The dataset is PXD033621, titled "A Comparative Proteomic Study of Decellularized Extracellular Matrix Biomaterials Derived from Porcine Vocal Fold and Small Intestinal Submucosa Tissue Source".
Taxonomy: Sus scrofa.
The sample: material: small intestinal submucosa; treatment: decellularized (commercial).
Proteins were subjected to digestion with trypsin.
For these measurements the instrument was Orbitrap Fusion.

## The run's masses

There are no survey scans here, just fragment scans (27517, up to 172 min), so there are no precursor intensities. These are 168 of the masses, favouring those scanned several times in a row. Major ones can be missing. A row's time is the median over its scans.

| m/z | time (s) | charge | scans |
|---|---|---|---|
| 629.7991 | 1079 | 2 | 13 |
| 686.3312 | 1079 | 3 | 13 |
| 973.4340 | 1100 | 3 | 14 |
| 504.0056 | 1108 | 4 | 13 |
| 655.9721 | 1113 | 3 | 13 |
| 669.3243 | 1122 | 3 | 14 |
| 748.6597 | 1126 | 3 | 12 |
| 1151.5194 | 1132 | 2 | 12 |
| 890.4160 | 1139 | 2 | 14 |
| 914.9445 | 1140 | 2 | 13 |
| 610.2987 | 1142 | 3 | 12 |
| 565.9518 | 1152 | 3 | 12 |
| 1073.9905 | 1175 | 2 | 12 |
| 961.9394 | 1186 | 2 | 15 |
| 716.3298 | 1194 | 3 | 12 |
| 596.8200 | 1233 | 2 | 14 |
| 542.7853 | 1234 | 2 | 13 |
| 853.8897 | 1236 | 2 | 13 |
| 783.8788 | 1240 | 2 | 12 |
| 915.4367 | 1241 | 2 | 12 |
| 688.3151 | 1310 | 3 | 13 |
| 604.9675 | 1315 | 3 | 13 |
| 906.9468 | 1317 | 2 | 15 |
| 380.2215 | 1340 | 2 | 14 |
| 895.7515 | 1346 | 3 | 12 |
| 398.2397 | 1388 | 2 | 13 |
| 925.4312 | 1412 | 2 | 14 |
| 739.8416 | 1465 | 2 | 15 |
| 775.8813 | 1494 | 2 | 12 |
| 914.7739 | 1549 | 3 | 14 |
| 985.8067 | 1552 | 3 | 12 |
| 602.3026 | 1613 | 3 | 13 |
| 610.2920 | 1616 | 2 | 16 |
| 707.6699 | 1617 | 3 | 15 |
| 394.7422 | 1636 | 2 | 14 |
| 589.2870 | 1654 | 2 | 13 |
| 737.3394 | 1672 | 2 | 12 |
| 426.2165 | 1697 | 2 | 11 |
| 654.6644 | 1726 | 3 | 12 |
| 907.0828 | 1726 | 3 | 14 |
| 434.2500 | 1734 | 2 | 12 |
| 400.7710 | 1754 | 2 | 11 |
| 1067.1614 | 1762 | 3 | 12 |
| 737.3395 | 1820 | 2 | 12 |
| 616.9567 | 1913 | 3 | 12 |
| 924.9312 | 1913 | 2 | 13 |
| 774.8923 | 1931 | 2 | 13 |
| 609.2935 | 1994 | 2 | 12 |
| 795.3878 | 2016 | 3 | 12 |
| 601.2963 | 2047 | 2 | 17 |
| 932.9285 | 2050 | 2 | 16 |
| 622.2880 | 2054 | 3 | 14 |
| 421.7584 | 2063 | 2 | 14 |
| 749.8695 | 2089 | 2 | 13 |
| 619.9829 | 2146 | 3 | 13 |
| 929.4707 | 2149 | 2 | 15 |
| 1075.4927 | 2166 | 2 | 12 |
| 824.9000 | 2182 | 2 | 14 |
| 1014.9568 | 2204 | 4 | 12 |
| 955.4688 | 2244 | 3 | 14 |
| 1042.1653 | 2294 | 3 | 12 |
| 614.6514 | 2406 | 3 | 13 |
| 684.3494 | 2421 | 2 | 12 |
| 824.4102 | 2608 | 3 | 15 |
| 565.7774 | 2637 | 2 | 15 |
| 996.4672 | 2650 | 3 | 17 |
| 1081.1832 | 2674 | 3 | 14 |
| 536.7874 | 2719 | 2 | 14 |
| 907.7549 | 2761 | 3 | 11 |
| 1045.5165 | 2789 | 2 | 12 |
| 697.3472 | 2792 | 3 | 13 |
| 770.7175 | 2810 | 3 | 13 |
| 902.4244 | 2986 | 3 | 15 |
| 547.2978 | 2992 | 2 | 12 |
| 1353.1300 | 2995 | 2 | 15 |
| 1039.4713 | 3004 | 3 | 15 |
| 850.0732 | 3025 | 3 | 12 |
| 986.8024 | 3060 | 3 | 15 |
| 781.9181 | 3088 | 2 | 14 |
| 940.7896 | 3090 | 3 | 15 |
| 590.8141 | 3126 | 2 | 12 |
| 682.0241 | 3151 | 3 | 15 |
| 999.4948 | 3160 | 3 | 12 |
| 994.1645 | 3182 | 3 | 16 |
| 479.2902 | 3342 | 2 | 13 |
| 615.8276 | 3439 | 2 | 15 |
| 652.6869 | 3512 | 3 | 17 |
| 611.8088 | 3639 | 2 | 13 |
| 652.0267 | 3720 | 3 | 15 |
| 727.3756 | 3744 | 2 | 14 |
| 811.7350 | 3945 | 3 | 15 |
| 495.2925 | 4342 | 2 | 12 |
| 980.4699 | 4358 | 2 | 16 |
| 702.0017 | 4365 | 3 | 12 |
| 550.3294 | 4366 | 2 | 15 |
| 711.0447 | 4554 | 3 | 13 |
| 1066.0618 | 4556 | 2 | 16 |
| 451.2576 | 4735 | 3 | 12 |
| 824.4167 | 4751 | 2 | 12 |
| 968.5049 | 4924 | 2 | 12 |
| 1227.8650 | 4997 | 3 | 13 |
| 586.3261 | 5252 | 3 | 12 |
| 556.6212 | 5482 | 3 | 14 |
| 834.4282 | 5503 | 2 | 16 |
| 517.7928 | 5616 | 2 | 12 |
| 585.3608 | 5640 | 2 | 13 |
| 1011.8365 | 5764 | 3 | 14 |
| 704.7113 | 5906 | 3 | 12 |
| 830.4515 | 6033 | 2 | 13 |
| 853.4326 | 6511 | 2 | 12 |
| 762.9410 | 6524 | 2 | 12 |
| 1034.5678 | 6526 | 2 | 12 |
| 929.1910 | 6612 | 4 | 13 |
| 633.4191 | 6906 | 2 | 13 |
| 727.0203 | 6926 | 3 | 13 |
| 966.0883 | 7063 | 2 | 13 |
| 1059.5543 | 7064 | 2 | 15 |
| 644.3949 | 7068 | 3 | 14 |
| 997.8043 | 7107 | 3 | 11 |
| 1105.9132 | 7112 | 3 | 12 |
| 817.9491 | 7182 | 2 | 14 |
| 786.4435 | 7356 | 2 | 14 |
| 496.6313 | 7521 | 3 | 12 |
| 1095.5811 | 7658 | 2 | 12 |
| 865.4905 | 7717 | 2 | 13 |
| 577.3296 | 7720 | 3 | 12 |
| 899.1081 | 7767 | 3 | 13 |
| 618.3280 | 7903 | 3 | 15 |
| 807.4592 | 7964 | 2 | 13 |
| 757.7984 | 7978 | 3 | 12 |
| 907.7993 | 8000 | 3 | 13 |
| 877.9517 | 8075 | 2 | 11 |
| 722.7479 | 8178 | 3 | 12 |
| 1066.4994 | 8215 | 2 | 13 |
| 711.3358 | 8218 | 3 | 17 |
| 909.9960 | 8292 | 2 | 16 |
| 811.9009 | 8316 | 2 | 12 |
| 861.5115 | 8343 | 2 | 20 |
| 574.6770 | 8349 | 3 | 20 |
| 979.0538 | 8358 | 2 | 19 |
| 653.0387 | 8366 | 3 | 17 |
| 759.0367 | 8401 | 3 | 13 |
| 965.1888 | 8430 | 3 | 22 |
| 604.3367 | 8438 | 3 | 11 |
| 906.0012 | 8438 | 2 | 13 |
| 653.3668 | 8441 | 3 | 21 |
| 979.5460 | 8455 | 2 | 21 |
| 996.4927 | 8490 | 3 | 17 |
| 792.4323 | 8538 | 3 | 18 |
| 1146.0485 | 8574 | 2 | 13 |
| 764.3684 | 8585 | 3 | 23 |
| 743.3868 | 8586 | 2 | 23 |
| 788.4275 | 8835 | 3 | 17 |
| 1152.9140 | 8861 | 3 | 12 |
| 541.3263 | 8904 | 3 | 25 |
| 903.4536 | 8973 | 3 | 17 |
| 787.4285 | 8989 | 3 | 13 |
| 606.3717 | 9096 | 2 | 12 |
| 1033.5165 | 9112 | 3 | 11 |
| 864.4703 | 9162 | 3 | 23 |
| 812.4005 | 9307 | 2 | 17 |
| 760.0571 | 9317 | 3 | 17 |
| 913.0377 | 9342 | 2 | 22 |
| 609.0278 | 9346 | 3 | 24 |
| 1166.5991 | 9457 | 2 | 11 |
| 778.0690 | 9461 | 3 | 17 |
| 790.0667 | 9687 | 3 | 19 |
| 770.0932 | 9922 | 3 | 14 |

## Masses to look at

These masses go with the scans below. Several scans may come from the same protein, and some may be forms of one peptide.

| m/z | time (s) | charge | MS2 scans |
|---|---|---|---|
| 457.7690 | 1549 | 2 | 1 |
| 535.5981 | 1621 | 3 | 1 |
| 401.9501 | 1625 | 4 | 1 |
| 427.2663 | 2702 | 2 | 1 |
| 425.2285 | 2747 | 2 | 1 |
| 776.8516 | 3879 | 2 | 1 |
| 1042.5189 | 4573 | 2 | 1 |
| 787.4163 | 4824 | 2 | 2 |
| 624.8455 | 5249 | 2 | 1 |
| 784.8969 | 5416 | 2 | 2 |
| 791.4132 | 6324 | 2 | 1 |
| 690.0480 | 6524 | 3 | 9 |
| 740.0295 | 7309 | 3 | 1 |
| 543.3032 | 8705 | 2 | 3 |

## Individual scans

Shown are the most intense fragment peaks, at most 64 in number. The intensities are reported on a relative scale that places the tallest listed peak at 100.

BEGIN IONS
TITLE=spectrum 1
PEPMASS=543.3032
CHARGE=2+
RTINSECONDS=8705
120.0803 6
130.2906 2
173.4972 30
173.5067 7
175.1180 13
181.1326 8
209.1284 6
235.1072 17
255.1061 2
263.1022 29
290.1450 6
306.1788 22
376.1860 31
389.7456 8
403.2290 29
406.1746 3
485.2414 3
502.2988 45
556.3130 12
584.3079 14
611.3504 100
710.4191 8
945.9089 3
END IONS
Candidate peptides: none found

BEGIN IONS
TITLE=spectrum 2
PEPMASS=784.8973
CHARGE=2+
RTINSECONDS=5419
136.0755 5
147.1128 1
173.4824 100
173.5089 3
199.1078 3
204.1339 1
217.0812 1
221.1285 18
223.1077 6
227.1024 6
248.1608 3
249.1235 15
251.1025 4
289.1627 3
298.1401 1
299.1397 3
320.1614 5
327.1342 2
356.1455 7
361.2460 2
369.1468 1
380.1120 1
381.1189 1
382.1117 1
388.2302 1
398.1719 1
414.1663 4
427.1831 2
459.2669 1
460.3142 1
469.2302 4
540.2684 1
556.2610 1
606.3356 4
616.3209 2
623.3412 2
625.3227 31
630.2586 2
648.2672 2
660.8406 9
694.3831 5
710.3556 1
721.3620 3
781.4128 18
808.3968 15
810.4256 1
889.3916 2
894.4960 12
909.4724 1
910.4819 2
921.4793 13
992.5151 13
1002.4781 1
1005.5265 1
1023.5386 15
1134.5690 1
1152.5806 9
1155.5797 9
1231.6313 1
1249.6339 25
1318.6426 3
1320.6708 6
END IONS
Candidate peptides:
- TFAPEEISAM[+31.9898]VLTK	probable, 90%
Source protein: Endoplasmic reticulum chaperone BIP (A0A4X1UFV5)
Fragment assignments:
147.1128  y1
199.1078  int PE-CO
221.1285  a2
227.1024  int PE
248.1608  y2
249.1235  b2
298.1401  int APE
320.1614  b3
356.1455  int PEE
361.2460  y3
427.1831  int APEE
460.3142  y4
469.2302  int PEEI
556.2610  int PEEIS
616.3209  y11-H2O(2+)
623.3412  y5
625.3227  y11(2+)
660.8406  y12(2+)
694.3831  y6
781.4128  y7
894.4960  y8
1005.5265  y9-H2O
1023.5386  y9
1134.5690  y10-H2O
1152.5806  y10
1231.6313  y11-H2O
1249.6339  y11
1320.6708  y12

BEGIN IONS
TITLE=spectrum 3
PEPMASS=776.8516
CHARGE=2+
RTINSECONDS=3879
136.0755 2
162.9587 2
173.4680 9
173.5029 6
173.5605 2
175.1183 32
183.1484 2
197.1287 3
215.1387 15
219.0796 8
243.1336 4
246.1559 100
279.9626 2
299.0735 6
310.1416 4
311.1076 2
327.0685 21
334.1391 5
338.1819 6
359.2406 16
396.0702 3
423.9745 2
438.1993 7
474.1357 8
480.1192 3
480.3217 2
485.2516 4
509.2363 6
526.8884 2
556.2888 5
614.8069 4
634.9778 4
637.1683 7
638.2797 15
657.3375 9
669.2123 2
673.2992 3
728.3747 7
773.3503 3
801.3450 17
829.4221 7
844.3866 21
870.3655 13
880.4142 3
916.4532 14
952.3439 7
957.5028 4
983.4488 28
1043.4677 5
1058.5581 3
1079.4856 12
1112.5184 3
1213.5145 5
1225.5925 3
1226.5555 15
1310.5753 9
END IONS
Candidate peptides:
- ELPPDQAEYC[+47.9847]IAR	probable, 90%
Source protein: Alpha-actinin-4 isoform 1 (A0A481CHK3)
Fragment assignments:
136.0755  imm. Y
175.1183  y1
215.1387  a2
243.1336  b2
246.1559  y2
310.1416  int PPD
359.2406  y3
438.1993  int PPDQ
509.2363  int PPDQA
638.2797  int PPDQAE
673.2992  y5
880.4142  b8
1043.4677  b9
1213.5145  y10
1310.5753  y11

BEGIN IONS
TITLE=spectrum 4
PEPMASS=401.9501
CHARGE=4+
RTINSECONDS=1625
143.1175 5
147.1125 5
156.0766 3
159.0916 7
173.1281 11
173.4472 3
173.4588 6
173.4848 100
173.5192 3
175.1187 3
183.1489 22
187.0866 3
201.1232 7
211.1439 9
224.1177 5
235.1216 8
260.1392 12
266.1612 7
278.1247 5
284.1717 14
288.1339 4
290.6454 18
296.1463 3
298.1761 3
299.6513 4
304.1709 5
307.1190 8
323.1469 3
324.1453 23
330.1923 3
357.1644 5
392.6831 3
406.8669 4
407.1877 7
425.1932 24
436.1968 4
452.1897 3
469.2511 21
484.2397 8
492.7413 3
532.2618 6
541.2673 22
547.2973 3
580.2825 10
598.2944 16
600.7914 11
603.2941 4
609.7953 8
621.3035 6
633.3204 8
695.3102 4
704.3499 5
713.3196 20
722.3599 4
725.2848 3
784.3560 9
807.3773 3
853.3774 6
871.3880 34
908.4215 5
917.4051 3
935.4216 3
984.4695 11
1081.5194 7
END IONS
Candidate peptides:
- VTWHPLSADEGQHK	confident, 99%
Source protein: Collagen alpha-1(XIV) chain (A0A480NIR7)
Fragment assignments:
147.1125  y1
159.0916  imm. W
173.1281  a2
183.1489  int PL-CO
201.1232  b2
211.1439  int PL
260.1392  int TW-CO
266.1612  y2-H2O
284.1717  y2
288.1339  int TW
290.6454  y5-H2O(2+)
298.1761  int PLS
299.6513  y5(2+)
323.1469  int GQH
324.1453  int WH
357.1644  y6(2+)
392.6831  y7(2+)
406.8669  y11(3+)
425.1932  int TWH
436.1968  y8(2+)
452.1897  int EGQH
469.2511  y4
484.2397  int PLSAD
492.7413  y9(2+)
532.2618  y10-H2O(2+)
541.2673  y10(2+)
580.2825  y5-H2O
598.2944  y5
600.7914  y11-H2O(2+)
609.7953  y11(2+)
695.3102  y6-H2O
713.3196  y6
784.3560  y7
853.3774  y8-H2O
871.3880  y8
984.4695  y9
1081.5194  y10

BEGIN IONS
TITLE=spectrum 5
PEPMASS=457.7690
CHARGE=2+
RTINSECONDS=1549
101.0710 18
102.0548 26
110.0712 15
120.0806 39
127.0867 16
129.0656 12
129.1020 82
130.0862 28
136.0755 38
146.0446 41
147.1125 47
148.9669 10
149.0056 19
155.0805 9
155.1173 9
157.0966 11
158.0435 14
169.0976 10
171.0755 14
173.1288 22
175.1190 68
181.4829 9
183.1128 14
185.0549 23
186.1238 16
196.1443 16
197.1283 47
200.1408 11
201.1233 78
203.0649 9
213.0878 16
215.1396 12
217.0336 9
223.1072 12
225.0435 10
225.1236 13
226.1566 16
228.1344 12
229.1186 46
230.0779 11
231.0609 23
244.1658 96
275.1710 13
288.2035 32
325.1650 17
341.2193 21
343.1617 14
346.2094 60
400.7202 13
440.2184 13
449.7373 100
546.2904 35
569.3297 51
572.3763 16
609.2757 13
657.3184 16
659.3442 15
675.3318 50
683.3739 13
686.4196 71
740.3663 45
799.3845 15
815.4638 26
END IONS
Candidate peptides:
- VENLIAQK	confident, 99%
Source protein: Laminin subunit beta-1 (A0A8D1QYF3)
Fragment assignments:
101.0710  imm. Q
102.0548  imm. E
129.1020  y1-H2O
130.0862  y1-NH3
147.1125  y1
201.1233  a2
229.1186  b2
275.1710  y2
341.2193  int NLI
343.1617  b3
346.2094  y3
569.3297  b5
572.3763  y5
686.4196  y6
815.4638  y7

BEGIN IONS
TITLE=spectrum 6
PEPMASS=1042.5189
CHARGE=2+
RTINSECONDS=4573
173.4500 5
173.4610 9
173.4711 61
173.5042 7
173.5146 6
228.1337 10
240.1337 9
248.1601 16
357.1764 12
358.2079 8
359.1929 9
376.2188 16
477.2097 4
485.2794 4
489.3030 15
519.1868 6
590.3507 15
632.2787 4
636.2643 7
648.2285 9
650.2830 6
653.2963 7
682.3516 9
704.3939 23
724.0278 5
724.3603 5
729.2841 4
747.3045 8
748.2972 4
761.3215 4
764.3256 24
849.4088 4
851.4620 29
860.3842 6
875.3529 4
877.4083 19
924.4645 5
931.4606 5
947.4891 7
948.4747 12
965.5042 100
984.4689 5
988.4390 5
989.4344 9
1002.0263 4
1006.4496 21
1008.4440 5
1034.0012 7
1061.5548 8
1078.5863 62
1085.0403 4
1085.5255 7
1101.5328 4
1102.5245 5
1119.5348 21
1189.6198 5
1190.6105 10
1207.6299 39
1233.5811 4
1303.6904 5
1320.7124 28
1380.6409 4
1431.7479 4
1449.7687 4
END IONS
Candidate peptides:
- VQEKC[+47.9847]QLEINFNTLQTK	probable, 90%
Source protein: Alpha-actinin-4 isoform 1 (A0A481CHK3)
Fragment assignments:
228.1337  b2
248.1601  y2
357.1764  b3
358.2079  y3-H2O
359.1929  y3-NH3
376.2188  y3
477.2097  int NFNT
489.3030  y4
590.3507  y5
636.2643  b5
704.3939  y6
747.3045  b6-NH3
764.3256  b6
849.4088  a7
851.4620  y7
860.3842  b7-NH3
877.4083  b7
947.4891  y8-H2O
948.4747  y8-NH3
965.5042  y8
984.4689  y16-NH3(2+)
988.4390  b8-H2O
1006.4496  b8
1034.0012  precursor-NH3(2+)
1061.5548  y9-NH3
1078.5863  y9
1101.5328  b9-H2O
1119.5348  b9
1189.6198  y10-H2O
1190.6105  y10-NH3
1207.6299  y10
1233.5811  b10
1303.6904  y11-NH3
1320.7124  y11
1380.6409  b11
1431.7479  y12-NH3

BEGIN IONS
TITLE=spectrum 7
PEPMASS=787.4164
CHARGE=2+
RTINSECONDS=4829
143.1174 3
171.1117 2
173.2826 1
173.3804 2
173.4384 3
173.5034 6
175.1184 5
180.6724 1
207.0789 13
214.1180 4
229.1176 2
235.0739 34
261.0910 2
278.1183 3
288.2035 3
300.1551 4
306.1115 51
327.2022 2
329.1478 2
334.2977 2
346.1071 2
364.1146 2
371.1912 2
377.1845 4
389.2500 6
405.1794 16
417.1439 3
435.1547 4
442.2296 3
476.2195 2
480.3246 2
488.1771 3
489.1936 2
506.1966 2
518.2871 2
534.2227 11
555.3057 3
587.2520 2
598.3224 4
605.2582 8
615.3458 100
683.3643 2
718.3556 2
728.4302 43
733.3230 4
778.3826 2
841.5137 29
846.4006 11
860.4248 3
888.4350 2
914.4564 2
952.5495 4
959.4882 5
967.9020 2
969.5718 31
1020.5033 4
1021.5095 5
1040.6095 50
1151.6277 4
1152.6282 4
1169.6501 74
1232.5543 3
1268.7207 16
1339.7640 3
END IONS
Candidate peptides:
- M[+31.9898]AAVEAQLLPETLR	probable, 85%
Source protein: Serpin domain-containing protein (LOC100153899, A0A287AT48)
Fragment assignments:
143.1174  int AV-CO
171.1117  int AV
175.1184  y1
207.0789  a2
229.1176  int VE
235.0739  b2
278.1183  a3
288.2035  y2
300.1551  int AVE
306.1115  b3
329.1478  int EAQ
371.1912  int AAVE
377.1845  a4
389.2500  y3
405.1794  b4
442.2296  int EAQL
534.2227  b5
587.2520  b6-H2O
598.3224  y5-NH3
605.2582  b6
615.3458  y5
728.4302  y6
733.3230  b7
841.5137  y7
846.4006  b8
952.5495  y8-NH3
959.4882  b9
969.5718  y8
1040.6095  y9
1152.6282  y10-NH3
1169.6501  y10
1268.7207  y11
1339.7640  y12

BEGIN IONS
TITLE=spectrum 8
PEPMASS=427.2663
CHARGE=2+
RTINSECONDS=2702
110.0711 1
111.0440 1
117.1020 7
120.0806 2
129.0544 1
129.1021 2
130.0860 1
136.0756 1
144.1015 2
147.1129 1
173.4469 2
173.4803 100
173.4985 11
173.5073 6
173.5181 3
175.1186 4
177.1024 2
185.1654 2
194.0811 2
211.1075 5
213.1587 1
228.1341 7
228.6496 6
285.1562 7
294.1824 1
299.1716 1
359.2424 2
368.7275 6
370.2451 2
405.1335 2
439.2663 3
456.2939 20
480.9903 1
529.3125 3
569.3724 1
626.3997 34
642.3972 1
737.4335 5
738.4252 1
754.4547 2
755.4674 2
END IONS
Candidate peptides:
- VQGLPALR	confident, 99%
Source protein: Scavenger receptor class B member 2 (SCARB2, A0A8D0VGB3)
Fragment assignments:
175.1186  y1
211.1075  b2-NH3
228.1341  b2
228.6496  y4(2+)
285.1562  b3
299.1716  int QGL
359.2424  y3
439.2663  y4-NH3
456.2939  y4
569.3724  y5
626.3997  y6
737.4335  y7-NH3
754.4547  y7

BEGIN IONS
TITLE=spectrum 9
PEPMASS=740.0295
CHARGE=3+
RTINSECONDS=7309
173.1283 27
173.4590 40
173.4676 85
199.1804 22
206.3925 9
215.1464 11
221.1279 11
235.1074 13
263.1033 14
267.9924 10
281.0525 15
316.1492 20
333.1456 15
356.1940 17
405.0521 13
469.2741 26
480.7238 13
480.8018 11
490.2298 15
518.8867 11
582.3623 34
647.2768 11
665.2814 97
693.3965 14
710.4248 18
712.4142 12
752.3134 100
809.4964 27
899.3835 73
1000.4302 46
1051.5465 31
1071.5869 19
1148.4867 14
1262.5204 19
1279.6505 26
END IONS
Candidate peptides:
- ILQNIQVFDFTFSPEEM[+31.9898]K	probable, 85%
Source protein: Aldo-keto reductase family 1 member A1 (AKR1A1, P50578)
Fragment assignments:
199.1804  a2
235.1074  int FS
263.1033  int FD
333.1456  y5(2+)
356.1940  int LQN
469.2741  b4
490.2298  int QVFD
582.3623  b5
647.2768  y5-H2O
665.2814  y5
693.3965  b6-NH3
710.4248  b6
752.3134  y6
809.4964  b7
899.3835  y7
1000.4302  y8
1071.5869  b9
1262.5204  y10

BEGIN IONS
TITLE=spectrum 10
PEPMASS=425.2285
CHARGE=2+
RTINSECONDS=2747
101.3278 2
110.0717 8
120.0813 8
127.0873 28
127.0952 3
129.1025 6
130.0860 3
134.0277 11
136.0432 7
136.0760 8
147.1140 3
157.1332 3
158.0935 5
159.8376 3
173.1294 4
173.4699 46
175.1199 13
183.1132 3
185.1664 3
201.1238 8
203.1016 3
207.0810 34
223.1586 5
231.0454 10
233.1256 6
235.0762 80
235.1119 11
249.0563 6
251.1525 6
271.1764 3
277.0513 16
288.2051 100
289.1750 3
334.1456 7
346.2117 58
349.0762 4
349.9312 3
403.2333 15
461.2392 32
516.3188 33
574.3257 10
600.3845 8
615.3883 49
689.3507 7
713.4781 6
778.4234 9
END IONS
Candidate peptides:
- AM[+31.9898]VLDLR	probable, 90%
Source protein: Proteasome activator complex subunit 2 (PSME2, Q863Z0)
Fragment assignments:
158.0935  y1-NH3
175.1199  y1
207.0810  a2
235.0762  b2
271.1764  y2-NH3
288.2051  y2
334.1456  b3
403.2333  y3
516.3188  y4
615.3883  y5
778.4234  y6

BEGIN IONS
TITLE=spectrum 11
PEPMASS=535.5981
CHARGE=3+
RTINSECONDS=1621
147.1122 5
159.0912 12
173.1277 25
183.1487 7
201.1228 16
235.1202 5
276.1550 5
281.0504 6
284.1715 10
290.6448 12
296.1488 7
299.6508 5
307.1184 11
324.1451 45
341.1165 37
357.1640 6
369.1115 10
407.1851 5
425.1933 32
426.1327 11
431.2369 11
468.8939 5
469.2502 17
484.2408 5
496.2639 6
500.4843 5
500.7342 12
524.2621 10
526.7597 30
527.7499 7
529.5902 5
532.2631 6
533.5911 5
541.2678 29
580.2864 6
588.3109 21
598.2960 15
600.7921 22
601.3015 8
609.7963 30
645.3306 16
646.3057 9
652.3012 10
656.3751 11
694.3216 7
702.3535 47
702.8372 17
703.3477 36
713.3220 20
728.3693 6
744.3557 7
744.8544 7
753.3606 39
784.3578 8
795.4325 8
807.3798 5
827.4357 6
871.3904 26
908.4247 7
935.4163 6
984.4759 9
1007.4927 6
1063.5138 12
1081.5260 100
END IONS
Same neutral mass as scan 4, at another charge and at about the same time. The peaks in common include that scan's y6, y6(2+), y7, y8, y9, y10, y10(2+) and y11(2+).
Candidate peptides:
- VTWHPLSADEGQHK	confident, 99%
Source protein: Collagen alpha-1(XIV) chain (A0A480NIR7)
Fragment assignments:
147.1122  y1
159.0912  imm. W
173.1277  a2
201.1228  b2
235.1202  int HP
284.1715  y2
290.6448  y5-H2O(2+)
296.1488  int WH-CO
299.6508  y5(2+)
324.1451  int WH
357.1640  y6(2+)
407.1851  int TWH-H2O
425.1933  int TWH
468.8939  y12(3+)
469.2502  y4
484.2408  int PLSAD
496.2639  a4
524.2621  b4
529.5902  precursor-H2O(3+)
532.2631  y10-H2O(2+)
541.2678  y10(2+)
580.2864  y5-H2O
598.2960  y5
600.7921  y11-H2O(2+)
609.7963  y11(2+)
652.3012  b12-H2O(2+)
694.3216  y12-NH3(2+)
702.8372  y12(2+)
713.3220  y6
744.3557  y13-H2O(2+)
744.8544  y13-H2O(2+) iso1
753.3606  y13(2+)
784.3578  y7
871.3904  y8
984.4759  y9
1007.4927  b9
1063.5138  y10-H2O
1081.5260  y10

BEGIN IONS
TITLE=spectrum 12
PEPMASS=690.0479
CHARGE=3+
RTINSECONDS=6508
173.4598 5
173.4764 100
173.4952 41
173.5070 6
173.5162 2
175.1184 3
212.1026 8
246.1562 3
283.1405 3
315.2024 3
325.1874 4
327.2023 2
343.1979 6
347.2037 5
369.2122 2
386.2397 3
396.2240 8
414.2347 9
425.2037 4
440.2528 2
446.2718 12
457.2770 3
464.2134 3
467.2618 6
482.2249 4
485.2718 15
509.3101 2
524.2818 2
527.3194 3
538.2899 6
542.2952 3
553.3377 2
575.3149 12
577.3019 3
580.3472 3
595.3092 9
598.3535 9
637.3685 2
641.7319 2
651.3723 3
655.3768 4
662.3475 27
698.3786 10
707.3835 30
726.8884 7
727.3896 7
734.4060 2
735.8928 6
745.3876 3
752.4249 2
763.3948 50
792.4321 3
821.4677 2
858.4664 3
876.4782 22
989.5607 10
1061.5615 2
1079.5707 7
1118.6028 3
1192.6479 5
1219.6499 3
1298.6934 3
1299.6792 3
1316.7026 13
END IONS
Candidate peptides:
- ASALAAIGPPTELLTSEVTAR	confident, 99%
Source protein: Collagen alpha-1(XIV) chain (A0A480NIR7)
Fragment assignments:
175.1184  y1
212.1026  b3-H2O
246.1562  y2
315.2024  a4
325.1874  b4-H2O
327.2023  int ALAA
343.1979  b4
347.2037  y3
386.2397  a5
396.2240  b5-H2O
414.2347  b5
425.2037  int PPTE
446.2718  y4
457.2770  a6
467.2618  b6-H2O
485.2718  b6
538.2899  int PPTEL
575.3149  y5
580.3472  b7-H2O
598.3535  b7
637.3685  b8-H2O
651.3723  int PPTELL
655.3768  b8
662.3475  y6
698.3786  y13-H2O(2+)
707.3835  y13(2+)
726.8884  y14-H2O(2+)
727.3896  y14-H2O(2+) iso1
735.8928  y14(2+)
745.3876  y7-H2O
752.4249  b9
763.3948  y7
792.4321  y15(2+)
858.4664  y8-H2O
876.4782  y8
989.5607  y9
1061.5615  b12-H2O
1079.5707  b12
1118.6028  y10
1192.6479  b13
1219.6499  y11
1298.6934  y12-H2O
1299.6792  y12-NH3
1316.7026  y12

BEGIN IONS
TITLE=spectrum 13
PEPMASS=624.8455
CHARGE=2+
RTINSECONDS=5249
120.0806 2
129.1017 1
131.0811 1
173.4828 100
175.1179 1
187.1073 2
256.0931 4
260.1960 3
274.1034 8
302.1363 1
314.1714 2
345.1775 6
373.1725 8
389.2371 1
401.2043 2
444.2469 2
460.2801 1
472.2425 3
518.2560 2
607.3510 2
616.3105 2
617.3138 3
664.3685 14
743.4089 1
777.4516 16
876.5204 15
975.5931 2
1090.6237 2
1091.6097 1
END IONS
Candidate peptides:
- ASDVVLGFAELK	confident, 99%
Source protein: Galactose mutarotase (GALM, Q9GKX6)
Fragment assignments:
120.0806  imm. F
129.1017  y1-H2O
131.0811  a2
256.0931  b3-H2O
260.1960  y2
274.1034  b3
302.1363  int SDV
314.1714  int DVV
345.1775  a4
373.1725  b4
389.2371  y3
401.2043  int SDVV
444.2469  a5
460.2801  y4
472.2425  b5
607.3510  y5
664.3685  y6
777.4516  y7
876.5204  y8
975.5931  y9
1090.6237  y10

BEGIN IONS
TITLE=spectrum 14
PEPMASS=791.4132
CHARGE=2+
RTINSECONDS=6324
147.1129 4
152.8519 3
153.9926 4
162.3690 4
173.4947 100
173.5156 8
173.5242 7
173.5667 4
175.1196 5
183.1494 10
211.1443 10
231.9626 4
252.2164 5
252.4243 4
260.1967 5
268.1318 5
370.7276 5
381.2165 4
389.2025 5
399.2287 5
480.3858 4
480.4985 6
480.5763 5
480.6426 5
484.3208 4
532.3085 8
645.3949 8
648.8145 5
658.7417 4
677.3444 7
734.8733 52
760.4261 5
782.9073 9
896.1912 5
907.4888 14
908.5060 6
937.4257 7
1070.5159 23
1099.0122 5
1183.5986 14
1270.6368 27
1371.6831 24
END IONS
Candidate peptides:
- LPTSIM[+31.9898]FDISNALK	probable, 90%
Source protein: ABI family member 3 binding protein (ABI3BP, A0A8D1C1Z1)
Fragment assignments:
147.1129  y1
183.1494  a2
211.1443  b2
260.1967  y2
381.2165  b4-H2O
399.2287  b4
532.3085  y5
645.3949  y6
677.3444  y12-H2O(2+)
734.8733  y13(2+)
760.4261  y7
782.9073  precursor-NH3(2+)
907.4888  y8
937.4257  b8
1070.5159  y9
1183.5986  y10
1270.6368  y11
1371.6831  y12

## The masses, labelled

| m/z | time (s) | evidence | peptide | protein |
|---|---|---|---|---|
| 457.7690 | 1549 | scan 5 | VENLIAQK | Laminin subunit beta-1 (A0A8D1QYF3) |
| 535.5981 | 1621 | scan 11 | VTWHPLSADEGQHK | Collagen alpha-1(XIV) chain (A0A480NIR7) |
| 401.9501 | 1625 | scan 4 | VTWHPLSADEGQHK | Collagen alpha-1(XIV) chain (A0A480NIR7) |
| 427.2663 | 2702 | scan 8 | VQGLPALR | SCARB2 |
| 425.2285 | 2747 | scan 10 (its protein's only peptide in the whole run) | AM[+31.9898]VLDLR | PSME2 (rests on one peptide) |
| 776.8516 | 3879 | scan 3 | ELPPDQAEYC[+47.9847]IAR | Alpha-actinin-4 isoform 1 (A0A481CHK3) |
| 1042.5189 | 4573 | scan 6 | VQEKC[+47.9847]QLEINFNTLQTK | Alpha-actinin-4 isoform 1 (A0A481CHK3) |
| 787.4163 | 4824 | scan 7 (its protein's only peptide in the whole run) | M[+31.9898]AAVEAQLLPETLR | Serpin domain-containing protein (A0A287AT48) (rests on one peptide) |
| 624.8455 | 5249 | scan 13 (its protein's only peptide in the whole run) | ASDVVLGFAELK | GALM (rests on one peptide) |
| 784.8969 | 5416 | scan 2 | TFAPEEISAM[+31.9898]VLTK | Endoplasmic reticulum chaperone BIP (A0A4X1UFV5) |
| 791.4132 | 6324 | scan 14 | LPTSIM[+31.9898]FDISNALK | ABI3BP |
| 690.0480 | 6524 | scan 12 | ASALAAIGPPTELLTSEVTAR | Collagen alpha-1(XIV) chain (A0A480NIR7) |
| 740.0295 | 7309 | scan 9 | ILQNIQVFDFTFSPEEM[+31.9898]K | AKR1A1 |
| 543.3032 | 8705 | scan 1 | unassigned | - |

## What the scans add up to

- Scans 3 and 6: 2 peptides of Alpha-actinin-4 isoform 1 (A0A481CHK3). These scans cover residues 328-344 and 851-863 of its 892 residues.
- Scans 4, 11 and 12: 2 peptides of Collagen alpha-1(XIV) chain (A0A480NIR7). These scans cover residues 347-367 and 642-655 of its 1796 residues.